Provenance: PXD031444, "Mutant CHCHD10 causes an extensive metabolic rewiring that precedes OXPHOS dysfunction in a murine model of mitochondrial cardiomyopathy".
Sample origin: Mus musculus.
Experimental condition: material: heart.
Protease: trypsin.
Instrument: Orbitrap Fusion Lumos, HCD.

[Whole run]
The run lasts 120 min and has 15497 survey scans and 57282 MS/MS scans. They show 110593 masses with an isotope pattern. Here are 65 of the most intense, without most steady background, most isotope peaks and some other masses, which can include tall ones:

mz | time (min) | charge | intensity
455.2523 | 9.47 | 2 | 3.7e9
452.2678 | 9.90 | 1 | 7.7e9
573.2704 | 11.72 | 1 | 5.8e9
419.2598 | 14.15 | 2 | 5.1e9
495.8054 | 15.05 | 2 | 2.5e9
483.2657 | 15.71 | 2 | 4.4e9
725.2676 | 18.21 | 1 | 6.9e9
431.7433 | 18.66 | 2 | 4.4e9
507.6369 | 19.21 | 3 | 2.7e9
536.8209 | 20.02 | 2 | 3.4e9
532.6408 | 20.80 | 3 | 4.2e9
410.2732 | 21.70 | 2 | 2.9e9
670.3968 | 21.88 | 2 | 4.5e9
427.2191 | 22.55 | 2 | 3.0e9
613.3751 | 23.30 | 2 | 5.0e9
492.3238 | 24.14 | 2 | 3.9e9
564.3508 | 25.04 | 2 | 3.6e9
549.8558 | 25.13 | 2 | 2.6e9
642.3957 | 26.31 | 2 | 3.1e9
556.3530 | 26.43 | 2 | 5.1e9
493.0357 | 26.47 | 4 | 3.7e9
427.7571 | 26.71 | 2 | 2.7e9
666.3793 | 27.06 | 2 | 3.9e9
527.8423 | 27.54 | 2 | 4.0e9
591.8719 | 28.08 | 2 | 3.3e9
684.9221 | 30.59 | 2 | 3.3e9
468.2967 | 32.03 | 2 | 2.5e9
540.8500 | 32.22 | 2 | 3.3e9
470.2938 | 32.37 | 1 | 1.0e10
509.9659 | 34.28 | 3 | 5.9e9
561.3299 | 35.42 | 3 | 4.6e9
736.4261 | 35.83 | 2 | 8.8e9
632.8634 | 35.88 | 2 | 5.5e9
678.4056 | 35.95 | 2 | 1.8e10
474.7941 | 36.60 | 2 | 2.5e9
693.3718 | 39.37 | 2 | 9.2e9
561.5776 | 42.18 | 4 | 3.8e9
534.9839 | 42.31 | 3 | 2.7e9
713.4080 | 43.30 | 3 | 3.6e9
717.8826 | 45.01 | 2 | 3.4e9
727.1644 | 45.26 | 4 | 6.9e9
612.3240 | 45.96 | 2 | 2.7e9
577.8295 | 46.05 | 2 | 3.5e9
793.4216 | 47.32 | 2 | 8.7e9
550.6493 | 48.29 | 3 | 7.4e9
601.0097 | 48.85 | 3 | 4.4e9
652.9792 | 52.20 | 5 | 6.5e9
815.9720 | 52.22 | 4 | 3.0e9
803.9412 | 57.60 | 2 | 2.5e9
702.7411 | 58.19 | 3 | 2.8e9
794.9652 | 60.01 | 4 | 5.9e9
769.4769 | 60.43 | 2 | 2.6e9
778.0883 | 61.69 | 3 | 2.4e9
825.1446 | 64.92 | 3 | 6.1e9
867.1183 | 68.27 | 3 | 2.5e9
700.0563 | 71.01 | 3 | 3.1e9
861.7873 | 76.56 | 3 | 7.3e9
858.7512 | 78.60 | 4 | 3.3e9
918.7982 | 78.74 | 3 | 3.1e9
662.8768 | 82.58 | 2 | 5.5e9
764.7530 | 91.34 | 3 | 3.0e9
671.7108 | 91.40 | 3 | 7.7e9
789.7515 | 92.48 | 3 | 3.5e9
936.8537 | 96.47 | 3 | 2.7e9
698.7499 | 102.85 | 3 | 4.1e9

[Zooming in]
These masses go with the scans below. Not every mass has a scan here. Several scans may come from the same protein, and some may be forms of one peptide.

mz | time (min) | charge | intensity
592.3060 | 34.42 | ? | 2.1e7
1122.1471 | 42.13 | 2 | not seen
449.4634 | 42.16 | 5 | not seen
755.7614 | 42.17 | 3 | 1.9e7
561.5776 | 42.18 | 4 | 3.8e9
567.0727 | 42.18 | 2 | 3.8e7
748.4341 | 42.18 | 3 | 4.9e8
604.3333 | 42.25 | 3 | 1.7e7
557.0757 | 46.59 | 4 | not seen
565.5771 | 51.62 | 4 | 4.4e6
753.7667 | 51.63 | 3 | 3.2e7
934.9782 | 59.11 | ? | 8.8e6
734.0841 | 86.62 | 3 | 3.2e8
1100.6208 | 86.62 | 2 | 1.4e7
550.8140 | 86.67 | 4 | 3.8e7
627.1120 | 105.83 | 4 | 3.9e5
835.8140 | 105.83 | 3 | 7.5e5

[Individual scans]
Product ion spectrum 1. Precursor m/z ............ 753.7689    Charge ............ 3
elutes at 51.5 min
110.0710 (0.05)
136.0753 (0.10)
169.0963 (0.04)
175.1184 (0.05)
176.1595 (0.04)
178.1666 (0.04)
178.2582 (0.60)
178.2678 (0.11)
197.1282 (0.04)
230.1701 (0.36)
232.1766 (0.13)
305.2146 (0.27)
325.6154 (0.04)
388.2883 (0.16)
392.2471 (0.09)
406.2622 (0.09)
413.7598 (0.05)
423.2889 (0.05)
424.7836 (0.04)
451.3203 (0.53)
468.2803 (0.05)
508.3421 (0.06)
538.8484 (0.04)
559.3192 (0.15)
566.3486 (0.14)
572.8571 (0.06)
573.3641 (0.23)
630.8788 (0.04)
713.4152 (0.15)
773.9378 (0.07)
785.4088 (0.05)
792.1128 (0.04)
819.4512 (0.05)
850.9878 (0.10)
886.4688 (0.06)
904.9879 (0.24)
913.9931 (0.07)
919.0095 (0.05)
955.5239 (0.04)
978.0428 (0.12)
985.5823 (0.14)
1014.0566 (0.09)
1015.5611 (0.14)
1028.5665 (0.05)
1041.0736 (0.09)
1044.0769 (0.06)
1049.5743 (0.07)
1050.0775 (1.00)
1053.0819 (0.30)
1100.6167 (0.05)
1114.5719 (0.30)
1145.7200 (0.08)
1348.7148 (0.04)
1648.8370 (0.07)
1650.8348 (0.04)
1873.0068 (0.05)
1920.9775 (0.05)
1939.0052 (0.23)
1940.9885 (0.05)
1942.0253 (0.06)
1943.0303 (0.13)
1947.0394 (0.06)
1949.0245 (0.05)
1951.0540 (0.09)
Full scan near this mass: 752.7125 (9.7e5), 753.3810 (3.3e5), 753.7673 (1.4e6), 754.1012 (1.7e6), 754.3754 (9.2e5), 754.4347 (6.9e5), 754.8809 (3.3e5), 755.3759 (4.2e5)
Top hit: [TMTpro]-TH[Oxidation]PETLDK[TMTpro]FDK[TMTpro]
Match probability: 90%
Not ruled out: none close
What each peak is:
110.0710 (0.05) <imm. H>
136.0753 (0.10) <?>
169.0963 (0.04) <?>
175.1184 (0.05) <?>
176.1595 (0.04) <?>
178.1666 (0.04) <?>
178.2582 (0.60) <?>
178.2678 (0.11) <?>
197.1282 (0.04) <?>
230.1701 (0.36) <?>
232.1766 (0.13) <?>
305.2146 (0.27) <tag ion>
325.6154 (0.04) <?>
388.2883 (0.16) <?>
392.2471 (0.09) <?>
406.2622 (0.09) <b1>
413.7598 (0.05) <?>
423.2889 (0.05) <?>
424.7836 (0.04) <?>
451.3203 (0.53) <y1>
468.2803 (0.05) <?>
508.3421 (0.06) <?>
538.8484 (0.04) <?>
559.3192 (0.15) <b2>
566.3486 (0.14) <y2>
572.8571 (0.06) <?>
573.3641 (0.23) <y4(2+)>
630.8788 (0.04) <y5(2+)>
713.4152 (0.15) <y3>
773.9378 (0.07) <b8(2+)>
785.4088 (0.05) <b4>
792.1128 (0.04) <?>
819.4512 (0.05) <?>
850.9878 (0.10) <y9(2+)>
886.4688 (0.06) <b5>
904.9879 (0.24) <b10(2+)>
913.9931 (0.07) <?>
919.0095 (0.05) <y10-NH3(2+)>
955.5239 (0.04) <?>
978.0428 (0.12) <?>
985.5823 (0.14) <?>
1014.0566 (0.09) <?>
1015.5611 (0.14) <?>
1028.5665 (0.05) <?>
1041.0736 (0.09) <?>
1044.0769 (0.06) <?>
1049.5743 (0.07) <?>
1050.0775 (1.00) <?>
1053.0819 (0.30) <?>
1100.6167 (0.05) <?>
1114.5719 (0.30) <b7>
1145.7200 (0.08) <y4>
1348.7148 (0.04) <?>
1648.8370 (0.07) <?>
1650.8348 (0.04) <?>
1873.0068 (0.05) <?>
1920.9775 (0.05) <?>
1939.0052 (0.23) <?>
1940.9885 (0.05) <?>
1942.0253 (0.06) <?>
1943.0303 (0.13) <?>
1947.0394 (0.06) <?>
1949.0245 (0.05) <?>
1951.0540 (0.09) <?>

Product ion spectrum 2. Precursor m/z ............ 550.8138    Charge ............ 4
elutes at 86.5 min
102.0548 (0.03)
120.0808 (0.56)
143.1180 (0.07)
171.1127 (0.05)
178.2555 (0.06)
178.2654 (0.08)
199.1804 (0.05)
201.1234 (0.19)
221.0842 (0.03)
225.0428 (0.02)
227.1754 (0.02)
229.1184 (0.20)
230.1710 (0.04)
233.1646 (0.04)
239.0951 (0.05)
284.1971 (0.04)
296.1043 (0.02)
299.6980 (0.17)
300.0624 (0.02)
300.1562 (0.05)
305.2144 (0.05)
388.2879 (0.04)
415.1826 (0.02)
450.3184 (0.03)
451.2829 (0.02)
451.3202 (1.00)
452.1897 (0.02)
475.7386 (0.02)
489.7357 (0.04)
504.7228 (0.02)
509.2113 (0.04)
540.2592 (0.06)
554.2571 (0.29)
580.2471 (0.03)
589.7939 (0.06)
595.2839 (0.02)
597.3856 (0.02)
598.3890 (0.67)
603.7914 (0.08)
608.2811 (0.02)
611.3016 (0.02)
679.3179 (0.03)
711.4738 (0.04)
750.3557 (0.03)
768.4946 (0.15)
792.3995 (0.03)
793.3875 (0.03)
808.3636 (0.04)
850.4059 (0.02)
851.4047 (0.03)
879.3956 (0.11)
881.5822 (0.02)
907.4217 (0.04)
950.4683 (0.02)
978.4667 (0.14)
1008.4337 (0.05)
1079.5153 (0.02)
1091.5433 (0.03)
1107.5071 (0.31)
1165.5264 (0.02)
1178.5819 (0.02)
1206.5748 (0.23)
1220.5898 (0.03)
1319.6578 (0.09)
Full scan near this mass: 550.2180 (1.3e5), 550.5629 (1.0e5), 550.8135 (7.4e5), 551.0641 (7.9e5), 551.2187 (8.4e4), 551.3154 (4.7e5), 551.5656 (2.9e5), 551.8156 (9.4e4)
Top hit: VEADLAGHGQEVLIGLFK[TMTpro]
Match probability: 99%
Not ruled out: none close
What each peak is:
102.0548 (0.03) <imm. E>
120.0808 (0.56) <imm. F>
143.1180 (0.07) <int. IG-CO>
171.1127 (0.05) <int. IG>
178.2555 (0.06) <?>
178.2654 (0.08) <?>
199.1804 (0.05) <int. LI-CO>
201.1234 (0.19) <a2>
221.0842 (0.03) <?>
225.0428 (0.02) <?>
227.1754 (0.02) <int. LI>
229.1184 (0.20) <b2>
230.1710 (0.04) <?>
233.1646 (0.04) <?>
239.0951 (0.05) <?>
284.1971 (0.04) <int. LIG>
296.1043 (0.02) <?>
299.6980 (0.17) <y2(2+)>
300.0624 (0.02) <?>
300.1562 (0.05) <b3>
305.2144 (0.05) <tag ion>
388.2879 (0.04) <?>
415.1826 (0.02) <b4>
450.3184 (0.03) <?>
451.2829 (0.02) <?>
451.3202 (1.00) <y1>
452.1897 (0.02) <int. HGQE>
475.7386 (0.02) <?>
489.7357 (0.04) <b10(2+)>
504.7228 (0.02) <?>
509.2113 (0.04) <?>
540.2592 (0.06) <?>
554.2571 (0.29) <b11(2+)>
580.2471 (0.03) <?>
589.7939 (0.06) <?>
595.2839 (0.02) <b12-NH3(2+)>
597.3856 (0.02) <?>
598.3890 (0.67) <y2>
603.7914 (0.08) <b12(2+)>
608.2811 (0.02) <?>
611.3016 (0.02) <?>
679.3179 (0.03) <?>
711.4738 (0.04) <y3>
750.3557 (0.03) <?>
768.4946 (0.15) <y4>
792.3995 (0.03) <?>
793.3875 (0.03) <b8>
808.3636 (0.04) <?>
850.4059 (0.02) <b9>
851.4047 (0.03) <?>
879.3956 (0.11) <?>
881.5822 (0.02) <y5>
907.4217 (0.04) <?>
950.4683 (0.02) <a10>
978.4667 (0.14) <b10>
1008.4337 (0.05) <?>
1079.5153 (0.02) <a11>
1091.5433 (0.03) <?>
1107.5071 (0.31) <b11>
1165.5264 (0.02) <?>
1178.5819 (0.02) <a12>
1206.5748 (0.23) <b12>
1220.5898 (0.03) <?>
1319.6578 (0.09) <b13>

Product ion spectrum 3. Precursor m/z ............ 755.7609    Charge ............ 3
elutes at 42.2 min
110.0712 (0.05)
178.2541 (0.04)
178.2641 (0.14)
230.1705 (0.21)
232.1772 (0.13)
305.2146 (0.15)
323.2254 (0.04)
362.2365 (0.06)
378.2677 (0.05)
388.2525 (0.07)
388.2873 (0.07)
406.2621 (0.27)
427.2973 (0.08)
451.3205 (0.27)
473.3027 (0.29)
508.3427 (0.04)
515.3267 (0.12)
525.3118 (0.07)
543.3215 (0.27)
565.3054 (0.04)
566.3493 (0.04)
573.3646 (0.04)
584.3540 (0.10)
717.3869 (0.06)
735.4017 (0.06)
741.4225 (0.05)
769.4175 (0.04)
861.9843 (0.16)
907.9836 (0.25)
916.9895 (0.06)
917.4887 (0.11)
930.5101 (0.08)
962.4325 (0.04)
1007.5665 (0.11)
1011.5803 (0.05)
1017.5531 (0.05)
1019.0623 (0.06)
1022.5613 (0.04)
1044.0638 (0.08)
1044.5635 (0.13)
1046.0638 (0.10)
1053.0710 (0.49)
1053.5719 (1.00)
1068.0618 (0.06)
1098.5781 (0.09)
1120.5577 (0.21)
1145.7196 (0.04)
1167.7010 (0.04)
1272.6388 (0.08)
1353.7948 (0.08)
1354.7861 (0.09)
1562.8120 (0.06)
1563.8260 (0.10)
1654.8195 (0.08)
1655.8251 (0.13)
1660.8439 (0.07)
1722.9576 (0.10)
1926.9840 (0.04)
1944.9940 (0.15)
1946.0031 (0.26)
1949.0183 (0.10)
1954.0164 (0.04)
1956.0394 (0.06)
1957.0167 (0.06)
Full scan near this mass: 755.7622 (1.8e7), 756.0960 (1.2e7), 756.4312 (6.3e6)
Compared with scan 1, the neutral mass is about 5.98 Da heavier. Recurring here: scan 1's b1, y1, y2, y4 and y4(2+). Shifted by that mass, divided by the ion's charge: that scan's b7 to 1120.5577, b10(2+) to 907.9836.
Top hit: [TMTpro]-THPETLDK[TMTpro]FDK[TMTpro] with a sodium ion in place of a proton (+21.982 Da); the site is not settled
Match probability: 90%
Not ruled out: none close
What each peak is:
110.0712 (0.05) <imm. H>
178.2541 (0.04) <?>
178.2641 (0.14) <?>
230.1705 (0.21) <?>
232.1772 (0.13) <?>
305.2146 (0.15) <tag ion>
323.2254 (0.04) <?>
362.2365 (0.06) <?>
378.2677 (0.05) <a1>
388.2525 (0.07) <?>
388.2873 (0.07) <?>
406.2621 (0.27) <b1>
427.2973 (0.08) <?>
451.3205 (0.27) <y1>
473.3027 (0.29) <?>
508.3427 (0.04) <?>
515.3267 (0.12) <a2>
525.3118 (0.07) <b2-H2O>
543.3215 (0.27) <b2>
565.3054 (0.04) <?>
566.3493 (0.04) <y2>
573.3646 (0.04) <y4(2+)>
584.3540 (0.10) <?>
717.3869 (0.06) <int. D[Cation:Na]K[TMTpro]F>
735.4017 (0.06) <?>
741.4225 (0.05) <a4>
769.4175 (0.04) <b4>
861.9843 (0.16) <y9(2+)>
907.9836 (0.25) <b10(2+)>
916.9895 (0.06) <?>
917.4887 (0.11) <?>
930.5101 (0.08) <y10(2+)>
962.4325 (0.04) <?>
1007.5665 (0.11) <?>
1011.5803 (0.05) <?>
1017.5531 (0.05) <?>
1019.0623 (0.06) <?>
1022.5613 (0.04) <?>
1044.0638 (0.08) <?>
1044.5635 (0.13) <?>
1046.0638 (0.10) <?>
1053.0710 (0.49) <?>
1053.5719 (1.00) <?>
1068.0618 (0.06) <?>
1098.5781 (0.09) <?>
1120.5577 (0.21) <b7>
1145.7196 (0.04) <y4>
1167.7010 (0.04) <?>
1272.6388 (0.08) <?>
1353.7948 (0.08) <?>
1354.7861 (0.09) <?>
1562.8120 (0.06) <?>
1563.8260 (0.10) <?>
1654.8195 (0.08) <?>
1655.8251 (0.13) <?>
1660.8439 (0.07) <?>
1722.9576 (0.10) <y9>
1926.9840 (0.04) <?>
1944.9940 (0.15) <?>
1946.0031 (0.26) <?>
1949.0183 (0.10) <?>
1954.0164 (0.04) <?>
1956.0394 (0.06) <?>
1957.0167 (0.06) <?>

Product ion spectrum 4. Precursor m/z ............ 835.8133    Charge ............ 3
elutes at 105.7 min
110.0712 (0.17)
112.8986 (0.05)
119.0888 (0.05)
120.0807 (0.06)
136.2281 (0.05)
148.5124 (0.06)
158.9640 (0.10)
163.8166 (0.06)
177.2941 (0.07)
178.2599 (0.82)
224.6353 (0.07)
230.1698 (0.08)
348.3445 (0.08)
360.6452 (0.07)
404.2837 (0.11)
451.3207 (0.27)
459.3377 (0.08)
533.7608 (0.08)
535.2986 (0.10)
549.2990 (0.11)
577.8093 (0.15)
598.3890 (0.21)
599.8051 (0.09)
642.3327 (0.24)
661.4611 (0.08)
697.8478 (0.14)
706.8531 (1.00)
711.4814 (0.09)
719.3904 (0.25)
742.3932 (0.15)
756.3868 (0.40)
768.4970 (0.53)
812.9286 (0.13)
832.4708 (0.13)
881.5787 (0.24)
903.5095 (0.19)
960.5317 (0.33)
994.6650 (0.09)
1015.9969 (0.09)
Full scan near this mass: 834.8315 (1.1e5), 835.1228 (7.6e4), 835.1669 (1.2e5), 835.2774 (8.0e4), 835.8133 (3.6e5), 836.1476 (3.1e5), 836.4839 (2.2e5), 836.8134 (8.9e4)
Compared with scan 2, the neutral mass is about 305.19 Da heavier. Recurring here: scan 2's y1, y2, y4 and y5. Moved by the same mass, divided by the ion's charge: that scan's b10(2+) to 642.3327, b11(2+) to 706.8531, b12(2+) to 756.3868.
Top hit: [TMTpro]-VEADLAGHGQ[Deamidated]EVLIGLFK[TMTpro]
Match probability: 99%
Not ruled out: none close
What each peak is:
110.0712 (0.17) <imm. H>
112.8986 (0.05) <?>
119.0888 (0.05) <?>
120.0807 (0.06) <imm. F>
136.2281 (0.05) <?>
148.5124 (0.06) <?>
158.9640 (0.10) <?>
163.8166 (0.06) <?>
177.2941 (0.07) <?>
178.2599 (0.82) <?>
224.6353 (0.07) <?>
230.1698 (0.08) <?>
348.3445 (0.08) <?>
360.6452 (0.07) <?>
404.2837 (0.11) <b1>
451.3207 (0.27) <y1>
459.3377 (0.08) <?>
533.7608 (0.08) <?>
535.2986 (0.10) <?>
549.2990 (0.11) <b8(2+)>
577.8093 (0.15) <b9(2+)>
598.3890 (0.21) <y2>
599.8051 (0.09) <?>
642.3327 (0.24) <b10(2+)>
661.4611 (0.08) <?>
697.8478 (0.14) <b11-H2O(2+)>
706.8531 (1.00) <b11(2+)>
711.4814 (0.09) <?>
719.3904 (0.25) <b4>
742.3932 (0.15) <?>
756.3868 (0.40) <b12(2+)>
768.4970 (0.53) <y4>
812.9286 (0.13) <b13(2+)>
832.4708 (0.13) <b5>
881.5787 (0.24) <y5>
903.5095 (0.19) <b6>
960.5317 (0.33) <b7>
994.6650 (0.09) <y6>
1015.9969 (0.09) <?>

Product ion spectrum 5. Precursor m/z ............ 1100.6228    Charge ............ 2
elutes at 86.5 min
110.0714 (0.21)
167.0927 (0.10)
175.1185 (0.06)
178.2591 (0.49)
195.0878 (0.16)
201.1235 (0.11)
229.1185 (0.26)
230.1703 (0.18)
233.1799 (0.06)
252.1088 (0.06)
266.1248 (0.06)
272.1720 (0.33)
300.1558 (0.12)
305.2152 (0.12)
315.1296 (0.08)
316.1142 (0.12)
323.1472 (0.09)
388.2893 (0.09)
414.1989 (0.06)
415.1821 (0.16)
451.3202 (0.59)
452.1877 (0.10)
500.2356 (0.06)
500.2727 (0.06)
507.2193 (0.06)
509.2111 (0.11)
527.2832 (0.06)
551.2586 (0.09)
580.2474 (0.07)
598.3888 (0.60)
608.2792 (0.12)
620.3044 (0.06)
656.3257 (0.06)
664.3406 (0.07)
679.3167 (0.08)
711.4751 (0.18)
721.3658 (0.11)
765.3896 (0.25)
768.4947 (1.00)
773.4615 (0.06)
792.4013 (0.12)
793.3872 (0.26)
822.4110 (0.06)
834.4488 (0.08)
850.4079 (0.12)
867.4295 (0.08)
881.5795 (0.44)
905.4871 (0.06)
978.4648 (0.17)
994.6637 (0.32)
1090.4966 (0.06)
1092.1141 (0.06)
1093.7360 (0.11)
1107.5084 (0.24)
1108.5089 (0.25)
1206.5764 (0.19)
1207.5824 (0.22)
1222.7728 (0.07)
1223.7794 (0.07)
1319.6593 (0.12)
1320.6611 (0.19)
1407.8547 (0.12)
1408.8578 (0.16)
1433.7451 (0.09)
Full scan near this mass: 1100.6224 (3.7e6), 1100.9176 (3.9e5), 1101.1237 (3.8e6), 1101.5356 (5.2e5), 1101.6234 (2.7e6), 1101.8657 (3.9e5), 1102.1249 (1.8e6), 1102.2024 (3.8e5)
The same neutral mass as scan 2, at another charge and at about the same time. Shared peaks include scan 2's b11, b12, b13, y1, y2, y3, y4 and y5.
Top hit: VEADLAGHGQEVLIGLFK[TMTpro]
Match probability: 99%
Not ruled out: none close
What each peak is:
110.0714 (0.21) <imm. H>
167.0927 (0.10) <int. GH-CO>
175.1185 (0.06) <?>
178.2591 (0.49) <?>
195.0878 (0.16) <int. GH>
201.1235 (0.11) <a2>
229.1185 (0.26) <b2>
230.1703 (0.18) <?>
233.1799 (0.06) <?>
252.1088 (0.06) <int. GHG>
266.1248 (0.06) <int. AGH>
272.1720 (0.33) <?>
300.1558 (0.12) <b3>
305.2152 (0.12) <tag ion>
315.1296 (0.08) <int. GQE>
316.1142 (0.12) <int. EAD>
323.1472 (0.09) <int. HGQ>
388.2893 (0.09) <?>
414.1989 (0.06) <int. GQEV>
415.1821 (0.16) <b4>
451.3202 (0.59) <y1>
452.1877 (0.10) <int. HGQE>
500.2356 (0.06) <?>
500.2727 (0.06) <?>
507.2193 (0.06) <?>
509.2111 (0.11) <?>
527.2832 (0.06) <?>
551.2586 (0.09) <?>
580.2474 (0.07) <?>
598.3888 (0.60) <y2>
608.2792 (0.12) <?>
620.3044 (0.06) <?>
656.3257 (0.06) <b7>
664.3406 (0.07) <?>
679.3167 (0.08) <?>
711.4751 (0.18) <y3>
721.3658 (0.11) <?>
765.3896 (0.25) <a8>
768.4947 (1.00) <y4>
773.4615 (0.06) <?>
792.4013 (0.12) <?>
793.3872 (0.26) <b8>
822.4110 (0.06) <a9>
834.4488 (0.08) <?>
850.4079 (0.12) <b9>
867.4295 (0.08) <?>
881.5795 (0.44) <y5>
905.4871 (0.06) <?>
978.4648 (0.17) <b10>
994.6637 (0.32) <y6>
1090.4966 (0.06) <?>
1092.1141 (0.06) <precursor-NH3(2+)>
1093.7360 (0.11) <y7>
1107.5084 (0.24) <b11>
1108.5089 (0.25) <b11 iso1>
1206.5764 (0.19) <b12>
1207.5824 (0.22) <b12 iso1>
1222.7728 (0.07) <y8>
1223.7794 (0.07) <y8 iso1>
1319.6593 (0.12) <b13>
1320.6611 (0.19) <?>
1407.8547 (0.12) <y10>
1408.8578 (0.16) <y10 iso1>
1433.7451 (0.09) <?>

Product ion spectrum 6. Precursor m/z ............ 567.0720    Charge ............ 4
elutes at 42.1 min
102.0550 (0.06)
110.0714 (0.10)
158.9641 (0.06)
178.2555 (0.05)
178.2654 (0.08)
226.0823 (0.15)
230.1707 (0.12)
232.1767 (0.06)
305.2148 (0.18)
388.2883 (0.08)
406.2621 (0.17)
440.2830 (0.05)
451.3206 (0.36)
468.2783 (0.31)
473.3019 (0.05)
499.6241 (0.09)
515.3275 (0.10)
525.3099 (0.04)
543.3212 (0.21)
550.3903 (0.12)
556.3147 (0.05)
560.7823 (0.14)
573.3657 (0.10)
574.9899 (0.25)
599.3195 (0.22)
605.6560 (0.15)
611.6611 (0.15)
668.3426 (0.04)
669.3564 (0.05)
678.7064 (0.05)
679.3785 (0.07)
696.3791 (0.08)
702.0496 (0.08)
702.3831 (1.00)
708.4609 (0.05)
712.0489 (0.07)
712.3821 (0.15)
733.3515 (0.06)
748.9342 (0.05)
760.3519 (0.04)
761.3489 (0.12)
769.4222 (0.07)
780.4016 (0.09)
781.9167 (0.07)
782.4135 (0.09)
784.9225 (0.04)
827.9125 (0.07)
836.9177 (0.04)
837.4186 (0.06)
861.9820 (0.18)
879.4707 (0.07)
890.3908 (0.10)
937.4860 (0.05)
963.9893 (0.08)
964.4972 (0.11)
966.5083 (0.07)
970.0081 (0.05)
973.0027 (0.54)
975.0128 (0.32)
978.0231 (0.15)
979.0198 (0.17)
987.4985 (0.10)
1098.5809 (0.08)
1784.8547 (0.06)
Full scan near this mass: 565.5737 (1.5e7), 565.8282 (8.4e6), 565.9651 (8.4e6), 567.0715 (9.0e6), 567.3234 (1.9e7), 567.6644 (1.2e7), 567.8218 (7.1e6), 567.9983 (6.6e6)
The same neutral mass as scan 3, at another charge and at about the same time. The peaks in common include that scan's b1, b2, b4, y1, y4(2+) and y9(2+).
Top hit: [TMTpro]-THPETLDK[TMTpro]FDK[TMTpro], carrying a sodium ion in place of a proton (+21.982 Da) at an undetermined site
Match probability: 90%
Not ruled out: none close
What each peak is:
102.0550 (0.06) <imm. E>
110.0714 (0.10) <imm. H>
158.9641 (0.06) <?>
178.2555 (0.05) <?>
178.2654 (0.08) <?>
226.0823 (0.15) <?>
230.1707 (0.12) <?>
232.1767 (0.06) <?>
305.2148 (0.18) <tag ion>
388.2883 (0.08) <?>
406.2621 (0.17) <b1>
440.2830 (0.05) <?>
451.3206 (0.36) <y1>
468.2783 (0.31) <?>
473.3019 (0.05) <?>
499.6241 (0.09) <y7(3+)>
515.3275 (0.10) <a2>
525.3099 (0.04) <b2-H2O>
543.3212 (0.21) <b2>
550.3903 (0.12) <?>
556.3147 (0.05) <?>
560.7823 (0.14) <b7(2+)>
573.3657 (0.10) <y4(2+)>
574.9899 (0.25) <y9(3+)>
599.3195 (0.22) <?>
605.6560 (0.15) <b10(3+)>
611.6611 (0.15) <?>
668.3426 (0.04) <?>
669.3564 (0.05) <?>
678.7064 (0.05) <?>
679.3785 (0.07) <?>
696.3791 (0.08) <?>
702.0496 (0.08) <?>
702.3831 (1.00) <?>
708.4609 (0.05) <?>
712.0489 (0.07) <?>
712.3821 (0.15) <?>
733.3515 (0.06) <?>
748.9342 (0.05) <y7(2+)>
760.3519 (0.04) <?>
761.3489 (0.12) <?>
769.4222 (0.07) <b4>
780.4016 (0.09) <?>
781.9167 (0.07) <?>
782.4135 (0.09) <?>
784.9225 (0.04) <?>
827.9125 (0.07) <?>
836.9177 (0.04) <?>
837.4186 (0.06) <?>
861.9820 (0.18) <y9(2+)>
879.4707 (0.07) <?>
890.3908 (0.10) <?>
937.4860 (0.05) <?>
963.9893 (0.08) <?>
964.4972 (0.11) <?>
966.5083 (0.07) <?>
970.0081 (0.05) <?>
973.0027 (0.54) <?>
975.0128 (0.32) <?>
978.0231 (0.15) <?>
979.0198 (0.17) <?>
987.4985 (0.10) <?>
1098.5809 (0.08) <?>
1784.8547 (0.06) <?>

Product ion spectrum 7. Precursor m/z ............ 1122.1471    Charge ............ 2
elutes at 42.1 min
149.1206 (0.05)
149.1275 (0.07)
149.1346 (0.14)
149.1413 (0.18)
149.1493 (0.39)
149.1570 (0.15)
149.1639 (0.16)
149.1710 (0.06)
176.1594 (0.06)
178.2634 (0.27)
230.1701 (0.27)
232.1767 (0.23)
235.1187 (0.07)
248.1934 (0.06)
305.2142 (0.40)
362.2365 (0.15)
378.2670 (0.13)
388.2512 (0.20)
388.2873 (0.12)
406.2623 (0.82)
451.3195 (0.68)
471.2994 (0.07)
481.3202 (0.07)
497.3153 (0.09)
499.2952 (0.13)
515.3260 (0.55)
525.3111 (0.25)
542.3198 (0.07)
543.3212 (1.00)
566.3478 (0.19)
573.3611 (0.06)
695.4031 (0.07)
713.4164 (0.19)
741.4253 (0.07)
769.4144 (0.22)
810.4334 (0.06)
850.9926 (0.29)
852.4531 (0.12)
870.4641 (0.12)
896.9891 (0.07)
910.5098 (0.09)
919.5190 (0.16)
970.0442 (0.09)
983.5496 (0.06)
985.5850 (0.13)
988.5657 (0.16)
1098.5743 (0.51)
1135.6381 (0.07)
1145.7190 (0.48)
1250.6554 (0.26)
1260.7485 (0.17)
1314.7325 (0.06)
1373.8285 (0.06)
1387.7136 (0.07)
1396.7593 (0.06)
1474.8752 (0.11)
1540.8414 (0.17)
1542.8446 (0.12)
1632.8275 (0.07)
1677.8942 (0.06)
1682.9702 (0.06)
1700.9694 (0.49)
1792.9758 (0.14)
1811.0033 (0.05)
Relative to scan 1, the neutral mass is about 16.01 Da lighter. Shared peaks include scan 1's b1, y1, y2, y3, y4 and y9(2+). Moved by the same mass, divided by the ion's charge: that scan's b2 to 543.3212, b4 to 769.4144, b5 to 870.4641, b7 to 1098.5743, b10(2+) to 896.9891.
Top hit: [TMTpro]-THPETLDK[TMTpro]FDK[TMTpro]
Match probability: 99%
Not ruled out: none close
What each peak is:
149.1206 (0.05) <?>
149.1275 (0.07) <?>
149.1346 (0.14) <?>
149.1413 (0.18) <?>
149.1493 (0.39) <?>
149.1570 (0.15) <?>
149.1639 (0.16) <?>
149.1710 (0.06) <?>
176.1594 (0.06) <?>
178.2634 (0.27) <?>
230.1701 (0.27) <?>
232.1767 (0.23) <?>
235.1187 (0.07) <int. HP>
248.1934 (0.06) <?>
305.2142 (0.40) <tag ion>
362.2365 (0.15) <?>
378.2670 (0.13) <a1>
388.2512 (0.20) <?>
388.2873 (0.12) <?>
406.2623 (0.82) <b1>
451.3195 (0.68) <y1>
471.2994 (0.07) <?>
481.3202 (0.07) <?>
497.3153 (0.09) <?>
499.2952 (0.13) <?>
515.3260 (0.55) <a2>
525.3111 (0.25) <b2-H2O>
542.3198 (0.07) <?>
543.3212 (1.00) <b2>
566.3478 (0.19) <y2>
573.3611 (0.06) <?>
695.4031 (0.07) <y3-H2O>
713.4164 (0.19) <y3>
741.4253 (0.07) <a4>
769.4144 (0.22) <b4>
810.4334 (0.06) <int. DK[TMTpro]FD>
850.9926 (0.29) <y9(2+)>
852.4531 (0.12) <b5-H2O>
870.4641 (0.12) <b5>
896.9891 (0.07) <b10(2+)>
910.5098 (0.09) <y10-H2O(2+)>
919.5190 (0.16) <y10(2+)>
970.0442 (0.09) <?>
983.5496 (0.06) <b6>
985.5850 (0.13) <?>
988.5657 (0.16) <int. PETLDK[TMTpro]>
1098.5743 (0.51) <b7>
1135.6381 (0.07) <?>
1145.7190 (0.48) <y4>
1250.6554 (0.26) <?>
1260.7485 (0.17) <y5>
1314.7325 (0.06) <?>
1373.8285 (0.06) <y6>
1387.7136 (0.07) <?>
1396.7593 (0.06) <?>
1474.8752 (0.11) <y7>
1540.8414 (0.17) <?>
1542.8446 (0.12) <?>
1632.8275 (0.07) <?>
1677.8942 (0.06) <?>
1682.9702 (0.06) <y9-H2O>
1700.9694 (0.49) <y9>
1792.9758 (0.14) <b10>
1811.0033 (0.05) <?>

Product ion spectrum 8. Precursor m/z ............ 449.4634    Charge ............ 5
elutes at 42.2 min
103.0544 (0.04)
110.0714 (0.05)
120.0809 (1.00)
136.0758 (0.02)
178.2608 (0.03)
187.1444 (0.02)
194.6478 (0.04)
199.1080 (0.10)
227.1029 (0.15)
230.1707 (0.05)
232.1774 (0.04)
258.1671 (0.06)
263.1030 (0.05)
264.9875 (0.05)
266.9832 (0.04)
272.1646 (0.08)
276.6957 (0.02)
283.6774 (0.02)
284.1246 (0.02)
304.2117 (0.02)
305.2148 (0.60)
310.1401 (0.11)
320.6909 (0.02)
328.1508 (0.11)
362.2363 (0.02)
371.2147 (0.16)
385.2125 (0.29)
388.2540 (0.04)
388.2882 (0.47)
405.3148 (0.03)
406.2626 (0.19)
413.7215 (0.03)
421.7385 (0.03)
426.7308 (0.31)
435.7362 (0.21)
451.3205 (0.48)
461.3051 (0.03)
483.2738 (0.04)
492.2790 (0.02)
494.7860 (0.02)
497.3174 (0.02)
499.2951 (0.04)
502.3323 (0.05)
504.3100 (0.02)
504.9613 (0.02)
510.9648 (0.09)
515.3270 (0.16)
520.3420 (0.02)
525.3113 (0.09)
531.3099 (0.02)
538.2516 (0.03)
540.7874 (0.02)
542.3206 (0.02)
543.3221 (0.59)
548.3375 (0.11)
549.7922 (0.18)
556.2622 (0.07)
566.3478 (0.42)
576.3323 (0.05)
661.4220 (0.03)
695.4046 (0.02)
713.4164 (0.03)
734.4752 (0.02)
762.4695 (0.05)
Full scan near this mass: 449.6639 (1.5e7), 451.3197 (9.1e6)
The same neutral mass as scan 7, in a different charge state and at about the same time. Recurring here: scan 7's b1, b2, y1, y2 and y3.
Top hit: [TMTpro]-THPETLDK[TMTpro]FDK[TMTpro]
Match probability: 99%
Not ruled out: none close
What each peak is:
103.0544 (0.04) <?>
110.0714 (0.05) <imm. H>
120.0809 (1.00) <imm. F>
136.0758 (0.02) <?>
178.2608 (0.03) <?>
187.1444 (0.02) <?>
194.6478 (0.04) <?>
199.1080 (0.10) <int. PE-CO>
227.1029 (0.15) <int. PE>
230.1707 (0.05) <?>
232.1774 (0.04) <?>
258.1671 (0.06) <?>
263.1030 (0.05) <int. FD>
264.9875 (0.05) <?>
266.9832 (0.04) <?>
272.1646 (0.08) <b2(2+)>
276.6957 (0.02) <?>
283.6774 (0.02) <y2(2+)>
284.1246 (0.02) <?>
304.2117 (0.02) <?>
305.2148 (0.60) <tag ion>
310.1401 (0.11) <int. PET-H2O>
320.6909 (0.02) <b3(2+)>
328.1508 (0.11) <int. PET>
362.2363 (0.02) <?>
371.2147 (0.16) <?>
385.2125 (0.29) <b4(2+)>
388.2540 (0.04) <?>
388.2882 (0.47) <?>
405.3148 (0.03) <?>
406.2626 (0.19) <b1>
413.7215 (0.03) <?>
421.7385 (0.03) <?>
426.7308 (0.31) <b5-H2O(2+)>
435.7362 (0.21) <b5(2+)>
451.3205 (0.48) <y1>
461.3051 (0.03) <?>
483.2738 (0.04) <b6-H2O(2+)>
492.2790 (0.02) <b6(2+)>
494.7860 (0.02) <?>
497.3174 (0.02) <?>
499.2951 (0.04) <?>
502.3323 (0.05) <?>
504.3100 (0.02) <?>
504.9613 (0.02) <?>
510.9648 (0.09) <b8(3+)>
515.3270 (0.16) <a2>
520.3420 (0.02) <?>
525.3113 (0.09) <b2-H2O>
531.3099 (0.02) <?>
538.2516 (0.03) <?>
540.7874 (0.02) <b7-H2O(2+)>
542.3206 (0.02) <?>
543.3221 (0.59) <b2>
548.3375 (0.11) <y2-H2O>
549.7922 (0.18) <b7(2+)>
556.2622 (0.07) <int. PETLD>
566.3478 (0.42) <y2>
576.3323 (0.05) <?>
661.4220 (0.03) <int. LDK[TMTpro]>
695.4046 (0.02) <y3-H2O>
713.4164 (0.03) <y3>
734.4752 (0.02) <?>
762.4695 (0.05) <int. TLDK[TMTpro]>

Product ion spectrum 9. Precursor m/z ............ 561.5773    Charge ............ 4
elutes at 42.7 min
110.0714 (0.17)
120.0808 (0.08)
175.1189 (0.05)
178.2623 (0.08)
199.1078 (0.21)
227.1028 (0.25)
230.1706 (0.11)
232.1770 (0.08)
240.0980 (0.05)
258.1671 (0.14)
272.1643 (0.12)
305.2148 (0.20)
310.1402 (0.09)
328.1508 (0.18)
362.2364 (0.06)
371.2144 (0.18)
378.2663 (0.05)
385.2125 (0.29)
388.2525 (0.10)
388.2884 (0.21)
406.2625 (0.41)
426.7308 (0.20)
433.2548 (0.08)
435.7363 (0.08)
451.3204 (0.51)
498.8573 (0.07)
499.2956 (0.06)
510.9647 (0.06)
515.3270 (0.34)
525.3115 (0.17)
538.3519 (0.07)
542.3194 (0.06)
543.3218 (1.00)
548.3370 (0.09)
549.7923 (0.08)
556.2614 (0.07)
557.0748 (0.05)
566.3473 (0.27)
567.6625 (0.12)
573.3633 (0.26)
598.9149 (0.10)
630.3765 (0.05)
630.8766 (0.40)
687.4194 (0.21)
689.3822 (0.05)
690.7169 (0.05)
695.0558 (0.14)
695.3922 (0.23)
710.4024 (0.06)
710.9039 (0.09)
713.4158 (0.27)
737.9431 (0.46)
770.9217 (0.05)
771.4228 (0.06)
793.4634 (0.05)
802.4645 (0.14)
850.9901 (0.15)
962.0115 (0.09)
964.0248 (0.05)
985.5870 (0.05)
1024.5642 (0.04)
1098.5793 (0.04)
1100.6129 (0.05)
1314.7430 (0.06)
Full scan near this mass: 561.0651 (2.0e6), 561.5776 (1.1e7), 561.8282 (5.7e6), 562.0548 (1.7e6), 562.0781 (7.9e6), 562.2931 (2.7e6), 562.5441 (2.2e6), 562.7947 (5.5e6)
Same neutral mass as scan 7, at another charge. Recurring here: scan 7's b1, b2, b7, y1, y2, y3 and y9(2+).
Top hit: [TMTpro]-THPETLDK[TMTpro]FDK[TMTpro]
Match probability: 99%
Not ruled out: none close
What each peak is:
110.0714 (0.17) <imm. H>
120.0808 (0.08) <imm. F>
175.1189 (0.05) <?>
178.2623 (0.08) <?>
199.1078 (0.21) <int. PE-CO>
227.1028 (0.25) <int. PE>
230.1706 (0.11) <?>
232.1770 (0.08) <?>
240.0980 (0.05) <?>
258.1671 (0.14) <?>
272.1643 (0.12) <b2(2+)>
305.2148 (0.20) <tag ion>
310.1402 (0.09) <int. PET-H2O>
328.1508 (0.18) <int. PET>
362.2364 (0.06) <?>
371.2144 (0.18) <?>
378.2663 (0.05) <a1>
385.2125 (0.29) <b4(2+)>
388.2525 (0.10) <?>
388.2884 (0.21) <?>
406.2625 (0.41) <b1>
426.7308 (0.20) <b5-H2O(2+)>
433.2548 (0.08) <?>
435.7363 (0.08) <b5(2+)>
451.3204 (0.51) <y1>
498.8573 (0.07) <?>
499.2956 (0.06) <?>
510.9647 (0.06) <b8(3+)>
515.3270 (0.34) <a2>
525.3115 (0.17) <b2-H2O>
538.3519 (0.07) <?>
542.3194 (0.06) <?>
543.3218 (1.00) <b2>
548.3370 (0.09) <y2-H2O>
549.7923 (0.08) <b7(2+)>
556.2614 (0.07) <int. PETLD>
557.0748 (0.05) <precursor-H2O(4+)>
566.3473 (0.27) <y2>
567.6625 (0.12) <y9(3+)>
573.3633 (0.26) <y4(2+)>
598.9149 (0.10) <?>
630.3765 (0.05) <?>
630.8766 (0.40) <y5(2+)>
687.4194 (0.21) <y6(2+)>
689.3822 (0.05) <?>
690.7169 (0.05) <?>
695.0558 (0.14) <?>
695.3922 (0.23) <?>
710.4024 (0.06) <?>
710.9039 (0.09) <?>
713.4158 (0.27) <y3>
737.9431 (0.46) <y7(2+)>
770.9217 (0.05) <?>
771.4228 (0.06) <?>
793.4634 (0.05) <y8-H2O(2+)>
802.4645 (0.14) <y8(2+)>
850.9901 (0.15) <y9(2+)>
962.0115 (0.09) <?>
964.0248 (0.05) <?>
985.5870 (0.05) <?>
1024.5642 (0.04) <?>
1098.5793 (0.04) <b7>
1100.6129 (0.05) <?>
1314.7430 (0.06) <?>

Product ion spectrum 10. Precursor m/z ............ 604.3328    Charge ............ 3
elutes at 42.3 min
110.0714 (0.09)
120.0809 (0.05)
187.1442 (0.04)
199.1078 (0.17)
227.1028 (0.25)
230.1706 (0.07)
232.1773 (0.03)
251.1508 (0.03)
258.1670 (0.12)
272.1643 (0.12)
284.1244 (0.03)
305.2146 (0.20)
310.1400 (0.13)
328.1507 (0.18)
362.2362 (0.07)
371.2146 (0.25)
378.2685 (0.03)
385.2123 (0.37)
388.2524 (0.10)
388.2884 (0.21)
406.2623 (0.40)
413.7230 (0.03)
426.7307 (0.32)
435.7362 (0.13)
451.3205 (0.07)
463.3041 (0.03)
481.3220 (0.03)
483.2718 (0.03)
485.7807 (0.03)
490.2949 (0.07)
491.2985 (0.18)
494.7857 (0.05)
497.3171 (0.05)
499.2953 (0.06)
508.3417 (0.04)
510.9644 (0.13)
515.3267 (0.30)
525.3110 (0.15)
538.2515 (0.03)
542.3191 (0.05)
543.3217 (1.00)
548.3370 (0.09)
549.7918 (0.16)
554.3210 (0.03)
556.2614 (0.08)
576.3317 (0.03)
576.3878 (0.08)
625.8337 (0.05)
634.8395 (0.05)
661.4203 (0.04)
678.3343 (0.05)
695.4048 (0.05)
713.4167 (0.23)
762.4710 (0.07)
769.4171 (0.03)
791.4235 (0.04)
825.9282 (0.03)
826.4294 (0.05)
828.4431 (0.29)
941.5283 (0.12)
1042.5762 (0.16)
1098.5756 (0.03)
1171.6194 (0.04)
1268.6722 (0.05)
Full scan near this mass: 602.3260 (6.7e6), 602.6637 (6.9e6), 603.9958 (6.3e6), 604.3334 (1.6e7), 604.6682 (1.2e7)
Against scan 7, the neutral mass is about 432.30 Da lighter. The peaks in common include that scan's b1, b2, b4 and b7. Shifted by that mass: that scan's y4 to 713.4167 (y3 here), y5 to 828.4431 (y4 here), y6 to 941.5283 (y5 here), y7 to 1042.5762 (y6 here), y9 to 1268.6722 (y8 here).
Top hit: [TMTpro]-THPETLDK[TMTpro]FD
Match probability: 99%
Not ruled out: none close
What each peak is:
110.0714 (0.09) <imm. H>
120.0809 (0.05) <imm. F>
187.1442 (0.04) <?>
199.1078 (0.17) <int. PE-CO>
227.1028 (0.25) <int. PE>
230.1706 (0.07) <?>
232.1773 (0.03) <?>
251.1508 (0.03) <?>
258.1670 (0.12) <?>
272.1643 (0.12) <b2(2+)>
284.1244 (0.03) <?>
305.2146 (0.20) <tag ion>
310.1400 (0.13) <int. PET-H2O>
328.1507 (0.18) <int. PET>
362.2362 (0.07) <?>
371.2146 (0.25) <?>
378.2685 (0.03) <a1>
385.2123 (0.37) <b4(2+)>
388.2524 (0.10) <?>
388.2884 (0.21) <?>
406.2623 (0.40) <b1>
413.7230 (0.03) <?>
426.7307 (0.32) <b5-H2O(2+)>
435.7362 (0.13) <b5(2+)>
451.3205 (0.07) <?>
463.3041 (0.03) <?>
481.3220 (0.03) <?>
483.2718 (0.03) <b6-H2O(2+)>
485.7807 (0.03) <?>
490.2949 (0.07) <?>
491.2985 (0.18) <?>
494.7857 (0.05) <?>
497.3171 (0.05) <?>
499.2953 (0.06) <?>
508.3417 (0.04) <?>
510.9644 (0.13) <?>
515.3267 (0.30) <a2>
525.3110 (0.15) <b2-H2O>
538.2515 (0.03) <?>
542.3191 (0.05) <?>
543.3217 (1.00) <b2>
548.3370 (0.09) <int. DK[TMTpro]>
549.7918 (0.16) <b7(2+)>
554.3210 (0.03) <?>
556.2614 (0.08) <int. PETLD>
576.3317 (0.03) <?>
576.3878 (0.08) <?>
625.8337 (0.05) <y8-H2O(2+)>
634.8395 (0.05) <y8(2+)>
661.4203 (0.04) <int. LDK[TMTpro]>
678.3343 (0.05) <?>
695.4048 (0.05) <y3-H2O>
713.4167 (0.23) <y3>
762.4710 (0.07) <int. TLDK[TMTpro]>
769.4171 (0.03) <b4>
791.4235 (0.04) <?>
825.9282 (0.03) <?>
826.4294 (0.05) <?>
828.4431 (0.29) <y4>
941.5283 (0.12) <y5>
1042.5762 (0.16) <y6>
1098.5756 (0.03) <b7>
1171.6194 (0.04) <y7>
1268.6722 (0.05) <y8>

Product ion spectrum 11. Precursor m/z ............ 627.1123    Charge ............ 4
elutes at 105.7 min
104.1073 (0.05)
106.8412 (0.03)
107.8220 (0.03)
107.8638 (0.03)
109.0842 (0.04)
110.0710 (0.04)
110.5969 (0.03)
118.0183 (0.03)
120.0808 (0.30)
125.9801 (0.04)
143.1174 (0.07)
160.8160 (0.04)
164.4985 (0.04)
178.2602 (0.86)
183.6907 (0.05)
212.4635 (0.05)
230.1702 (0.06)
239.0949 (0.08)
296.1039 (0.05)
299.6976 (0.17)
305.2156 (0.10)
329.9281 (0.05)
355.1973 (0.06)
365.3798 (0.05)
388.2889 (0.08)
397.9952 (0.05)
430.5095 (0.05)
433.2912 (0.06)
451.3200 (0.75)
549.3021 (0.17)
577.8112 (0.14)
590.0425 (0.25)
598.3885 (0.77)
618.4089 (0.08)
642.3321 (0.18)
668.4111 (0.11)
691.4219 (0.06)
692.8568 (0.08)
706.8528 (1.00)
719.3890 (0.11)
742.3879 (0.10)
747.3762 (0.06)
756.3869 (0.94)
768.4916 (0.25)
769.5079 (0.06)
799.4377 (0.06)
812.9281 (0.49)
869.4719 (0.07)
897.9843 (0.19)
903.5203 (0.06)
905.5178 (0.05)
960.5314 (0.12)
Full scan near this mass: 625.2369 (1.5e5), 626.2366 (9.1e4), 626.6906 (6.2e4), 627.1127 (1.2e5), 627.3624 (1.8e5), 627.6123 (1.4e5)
Same neutral mass as scan 4, at another charge and at about the same time. Shared peaks include that scan's b9(2+), b10(2+), b11(2+), b12(2+), b13(2+), y1, y2 and y4.
Top hit: [TMTpro]-VEADLAGHGQ[Deamidated]EVLIGLFK[TMTpro]
Match probability: 99%
Not ruled out: none close
What each peak is:
104.1073 (0.05) <?>
106.8412 (0.03) <?>
107.8220 (0.03) <?>
107.8638 (0.03) <?>
109.0842 (0.04) <?>
110.0710 (0.04) <imm. H>
110.5969 (0.03) <?>
118.0183 (0.03) <?>
120.0808 (0.30) <imm. F>
125.9801 (0.04) <?>
143.1174 (0.07) <?>
160.8160 (0.04) <?>
164.4985 (0.04) <?>
178.2602 (0.86) <?>
183.6907 (0.05) <?>
212.4635 (0.05) <?>
230.1702 (0.06) <?>
239.0949 (0.08) <?>
296.1039 (0.05) <?>
299.6976 (0.17) <y2(2+)>
305.2156 (0.10) <tag ion>
329.9281 (0.05) <?>
355.1973 (0.06) <?>
365.3798 (0.05) <?>
388.2889 (0.08) <?>
397.9952 (0.05) <?>
430.5095 (0.05) <?>
433.2912 (0.06) <?>
451.3200 (0.75) <y1>
549.3021 (0.17) <b8(2+)>
577.8112 (0.14) <b9(2+)>
590.0425 (0.25) <?>
598.3885 (0.77) <y2>
618.4089 (0.08) <?>
642.3321 (0.18) <b10(2+)>
668.4111 (0.11) <?>
691.4219 (0.06) <?>
692.8568 (0.08) <?>
706.8528 (1.00) <b11(2+)>
719.3890 (0.11) <b4>
742.3879 (0.10) <?>
747.3762 (0.06) <b12-H2O(2+)>
756.3869 (0.94) <b12(2+)>
768.4916 (0.25) <y4>
769.5079 (0.06) <?>
799.4377 (0.06) <?>
812.9281 (0.49) <b13(2+)>
869.4719 (0.07) <b14(2+)>
897.9843 (0.19) <b15(2+)>
903.5203 (0.06) <?>
905.5178 (0.05) <?>
960.5314 (0.12) <b7>

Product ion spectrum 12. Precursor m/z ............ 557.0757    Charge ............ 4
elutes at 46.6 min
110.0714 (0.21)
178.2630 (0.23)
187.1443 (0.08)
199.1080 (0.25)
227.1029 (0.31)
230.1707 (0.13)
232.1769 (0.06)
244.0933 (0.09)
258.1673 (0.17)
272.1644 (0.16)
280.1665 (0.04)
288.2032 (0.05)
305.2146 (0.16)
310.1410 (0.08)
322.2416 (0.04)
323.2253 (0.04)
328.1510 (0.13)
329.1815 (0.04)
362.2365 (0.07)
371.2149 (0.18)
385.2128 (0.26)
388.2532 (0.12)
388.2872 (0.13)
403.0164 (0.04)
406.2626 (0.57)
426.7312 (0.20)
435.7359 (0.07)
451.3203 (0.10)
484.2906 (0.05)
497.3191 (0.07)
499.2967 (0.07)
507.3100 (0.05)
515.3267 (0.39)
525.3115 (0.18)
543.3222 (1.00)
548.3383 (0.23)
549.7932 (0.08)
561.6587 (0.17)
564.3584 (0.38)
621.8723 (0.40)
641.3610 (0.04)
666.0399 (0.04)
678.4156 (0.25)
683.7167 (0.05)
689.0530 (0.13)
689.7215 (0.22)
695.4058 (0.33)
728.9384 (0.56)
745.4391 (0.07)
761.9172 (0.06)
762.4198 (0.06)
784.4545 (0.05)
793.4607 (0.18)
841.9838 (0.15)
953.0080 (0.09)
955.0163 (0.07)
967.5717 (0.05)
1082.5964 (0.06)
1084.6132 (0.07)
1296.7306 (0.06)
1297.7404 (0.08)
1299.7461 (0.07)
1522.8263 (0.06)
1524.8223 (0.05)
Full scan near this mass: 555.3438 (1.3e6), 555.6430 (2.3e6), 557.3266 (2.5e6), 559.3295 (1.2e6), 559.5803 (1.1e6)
Compared with scan 7, the neutral mass is about 18.01 Da lighter. Recurring here: that scan's b1, b2 and y1. Shifted by that mass, divided by the ion's charge: that scan's y2 to 548.3383, y3 to 695.4058, y9(2+) to 841.9838.
Top hit: [TMTpro]-THPETLDK[TMTpro]FD[Dehydrated]K[TMTpro]
Match probability: 90%
Not ruled out: none close
What each peak is:
110.0714 (0.21) <imm. H>
178.2630 (0.23) <?>
187.1443 (0.08) <?>
199.1080 (0.25) <int. PE-CO>
227.1029 (0.31) <int. PE>
230.1707 (0.13) <?>
232.1769 (0.06) <?>
244.0933 (0.09) <?>
258.1673 (0.17) <?>
272.1644 (0.16) <b2(2+)>
280.1665 (0.04) <?>
288.2032 (0.05) <?>
305.2146 (0.16) <tag ion>
310.1410 (0.08) <int. PET-H2O>
322.2416 (0.04) <?>
323.2253 (0.04) <?>
328.1510 (0.13) <int. PET>
329.1815 (0.04) <?>
362.2365 (0.07) <?>
371.2149 (0.18) <?>
385.2128 (0.26) <b4(2+)>
388.2532 (0.12) <?>
388.2872 (0.13) <?>
403.0164 (0.04) <?>
406.2626 (0.57) <b1>
426.7312 (0.20) <b5-H2O(2+)>
435.7359 (0.07) <b5(2+)>
451.3203 (0.10) <y1>
484.2906 (0.05) <?>
497.3191 (0.07) <?>
499.2967 (0.07) <?>
507.3100 (0.05) <?>
515.3267 (0.39) <a2>
525.3115 (0.18) <b2-H2O>
543.3222 (1.00) <b2>
548.3383 (0.23) <y2>
549.7932 (0.08) <b7(2+)>
561.6587 (0.17) <y9(3+)>
564.3584 (0.38) <y4(2+)>
621.8723 (0.40) <y5(2+)>
641.3610 (0.04) <?>
666.0399 (0.04) <?>
678.4156 (0.25) <y6(2+)>
683.7167 (0.05) <?>
689.0530 (0.13) <?>
689.7215 (0.22) <?>
695.4058 (0.33) <y3>
728.9384 (0.56) <y7(2+)>
745.4391 (0.07) <?>
761.9172 (0.06) <?>
762.4198 (0.06) <?>
784.4545 (0.05) <y8-H2O(2+)>
793.4607 (0.18) <y8(2+)>
841.9838 (0.15) <y9(2+)>
953.0080 (0.09) <?>
955.0163 (0.07) <?>
967.5717 (0.05) <?>
1082.5964 (0.06) <?>
1084.6132 (0.07) <?>
1296.7306 (0.06) <?>
1297.7404 (0.08) <?>
1299.7461 (0.07) <?>
1522.8263 (0.06) <?>
1524.8223 (0.05) <?>

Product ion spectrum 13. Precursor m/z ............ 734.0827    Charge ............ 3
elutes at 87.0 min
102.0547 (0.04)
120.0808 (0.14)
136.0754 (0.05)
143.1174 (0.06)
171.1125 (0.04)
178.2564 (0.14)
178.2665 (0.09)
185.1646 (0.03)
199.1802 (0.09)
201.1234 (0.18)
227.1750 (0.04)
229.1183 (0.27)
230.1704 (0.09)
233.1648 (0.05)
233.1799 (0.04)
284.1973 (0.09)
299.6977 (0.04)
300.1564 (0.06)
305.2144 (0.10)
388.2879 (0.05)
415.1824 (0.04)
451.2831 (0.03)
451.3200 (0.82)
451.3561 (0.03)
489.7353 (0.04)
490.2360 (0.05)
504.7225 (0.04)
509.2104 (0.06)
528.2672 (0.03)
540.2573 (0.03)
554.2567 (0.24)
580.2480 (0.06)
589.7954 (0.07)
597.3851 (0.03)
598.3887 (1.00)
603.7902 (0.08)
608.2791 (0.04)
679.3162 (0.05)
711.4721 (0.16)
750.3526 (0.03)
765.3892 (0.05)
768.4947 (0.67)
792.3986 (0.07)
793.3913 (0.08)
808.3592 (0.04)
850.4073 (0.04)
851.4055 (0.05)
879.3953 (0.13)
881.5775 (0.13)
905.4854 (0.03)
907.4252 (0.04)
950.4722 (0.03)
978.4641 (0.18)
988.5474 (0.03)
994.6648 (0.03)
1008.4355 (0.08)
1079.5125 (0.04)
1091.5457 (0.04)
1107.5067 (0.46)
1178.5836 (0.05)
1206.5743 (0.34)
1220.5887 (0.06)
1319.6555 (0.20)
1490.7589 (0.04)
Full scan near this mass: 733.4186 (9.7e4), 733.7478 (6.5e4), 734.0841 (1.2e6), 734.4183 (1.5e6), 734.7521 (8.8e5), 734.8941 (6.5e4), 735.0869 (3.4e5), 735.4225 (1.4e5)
Same neutral mass as scan 2, in a different charge state. Recurring here: that scan's b12(2+), b13, y1, y2, y2(2+), y3, y4 and y5.
Top hit: VEADLAGHGQEVLIGLFK[TMTpro]
Match probability: 99%
Not ruled out: none close
What each peak is:
102.0547 (0.04) <imm. E>
120.0808 (0.14) <imm. F>
136.0754 (0.05) <?>
143.1174 (0.06) <int. IG-CO>
171.1125 (0.04) <int. IG>
178.2564 (0.14) <?>
178.2665 (0.09) <?>
185.1646 (0.03) <?>
199.1802 (0.09) <int. LI-CO>
201.1234 (0.18) <a2>
227.1750 (0.04) <int. LI>
229.1183 (0.27) <b2>
230.1704 (0.09) <?>
233.1648 (0.05) <?>
233.1799 (0.04) <?>
284.1973 (0.09) <int. LIG>
299.6977 (0.04) <y2(2+)>
300.1564 (0.06) <b3>
305.2144 (0.10) <tag ion>
388.2879 (0.05) <?>
415.1824 (0.04) <b4>
451.2831 (0.03) <?>
451.3200 (0.82) <y1>
451.3561 (0.03) <?>
489.7353 (0.04) <b10(2+)>
490.2360 (0.05) <?>
504.7225 (0.04) <?>
509.2104 (0.06) <?>
528.2672 (0.03) <b5>
540.2573 (0.03) <?>
554.2567 (0.24) <b11(2+)>
580.2480 (0.06) <?>
589.7954 (0.07) <?>
597.3851 (0.03) <?>
598.3887 (1.00) <y2>
603.7902 (0.08) <b12(2+)>
608.2791 (0.04) <?>
679.3162 (0.05) <?>
711.4721 (0.16) <y3>
750.3526 (0.03) <?>
765.3892 (0.05) <a8>
768.4947 (0.67) <y4>
792.3986 (0.07) <?>
793.3913 (0.08) <b8>
808.3592 (0.04) <?>
850.4073 (0.04) <b9>
851.4055 (0.05) <?>
879.3953 (0.13) <?>
881.5775 (0.13) <y5>
905.4854 (0.03) <?>
907.4252 (0.04) <?>
950.4722 (0.03) <a10>
978.4641 (0.18) <b10>
988.5474 (0.03) <?>
994.6648 (0.03) <y6>
1008.4355 (0.08) <?>
1079.5125 (0.04) <a11>
1091.5457 (0.04) <?>
1107.5067 (0.46) <b11>
1178.5836 (0.05) <a12>
1206.5743 (0.34) <b12>
1220.5887 (0.06) <?>
1319.6555 (0.20) <b13>
1490.7589 (0.04) <?>

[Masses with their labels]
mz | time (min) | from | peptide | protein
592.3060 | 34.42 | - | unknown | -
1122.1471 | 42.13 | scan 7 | [TMTpro]-THPETLDK[TMTpro]FDK[TMTpro] | Mb
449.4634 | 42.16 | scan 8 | [TMTpro]-THPETLDK[TMTpro]FDK[TMTpro] | Mb
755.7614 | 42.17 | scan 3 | [TMTpro]-THPETLDK[TMTpro]FDK[TMTpro] and a sodium ion in place of a proton (+21.982 Da), position not fixed by the fragments | Mb
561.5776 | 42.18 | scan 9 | [TMTpro]-THPETLDK[TMTpro]FDK[TMTpro] | Mb
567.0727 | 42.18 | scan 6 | [TMTpro]-THPETLDK[TMTpro]FDK[TMTpro] plus a sodium ion in place of a proton (+21.982 Da), site not determined | Mb
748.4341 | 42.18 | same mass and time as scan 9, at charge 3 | [TMTpro]-THPETLDK[TMTpro]FDK[TMTpro] | Mb
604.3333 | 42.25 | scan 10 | [TMTpro]-THPETLDK[TMTpro]FD | Mb
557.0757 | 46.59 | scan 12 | [TMTpro]-THPETLDK[TMTpro]FD[Dehydrated]K[TMTpro] | Mb
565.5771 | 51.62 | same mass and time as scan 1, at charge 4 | [TMTpro]-TH[Oxidation]PETLDK[TMTpro]FDK[TMTpro] | Mb
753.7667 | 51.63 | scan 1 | [TMTpro]-TH[Oxidation]PETLDK[TMTpro]FDK[TMTpro] | Mb
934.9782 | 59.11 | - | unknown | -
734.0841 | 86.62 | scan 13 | VEADLAGHGQEVLIGLFK[TMTpro] | Mb
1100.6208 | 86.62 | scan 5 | VEADLAGHGQEVLIGLFK[TMTpro] | Mb
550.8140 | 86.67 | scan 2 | VEADLAGHGQEVLIGLFK[TMTpro] | Mb
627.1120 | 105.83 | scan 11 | [TMTpro]-VEADLAGHGQ[Deamidated]EVLIGLFK[TMTpro] | Mb
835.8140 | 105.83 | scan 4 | [TMTpro]-VEADLAGHGQ[Deamidated]EVLIGLFK[TMTpro] | Mb

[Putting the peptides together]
- Scans 1, 2, 3, 4, 5, 6, 7, 8, 9, 10, 11, 12 and 13: 3 peptides of Myoglobin (Mb, P04247). These scans cover residues 18-46 of its 154 residues.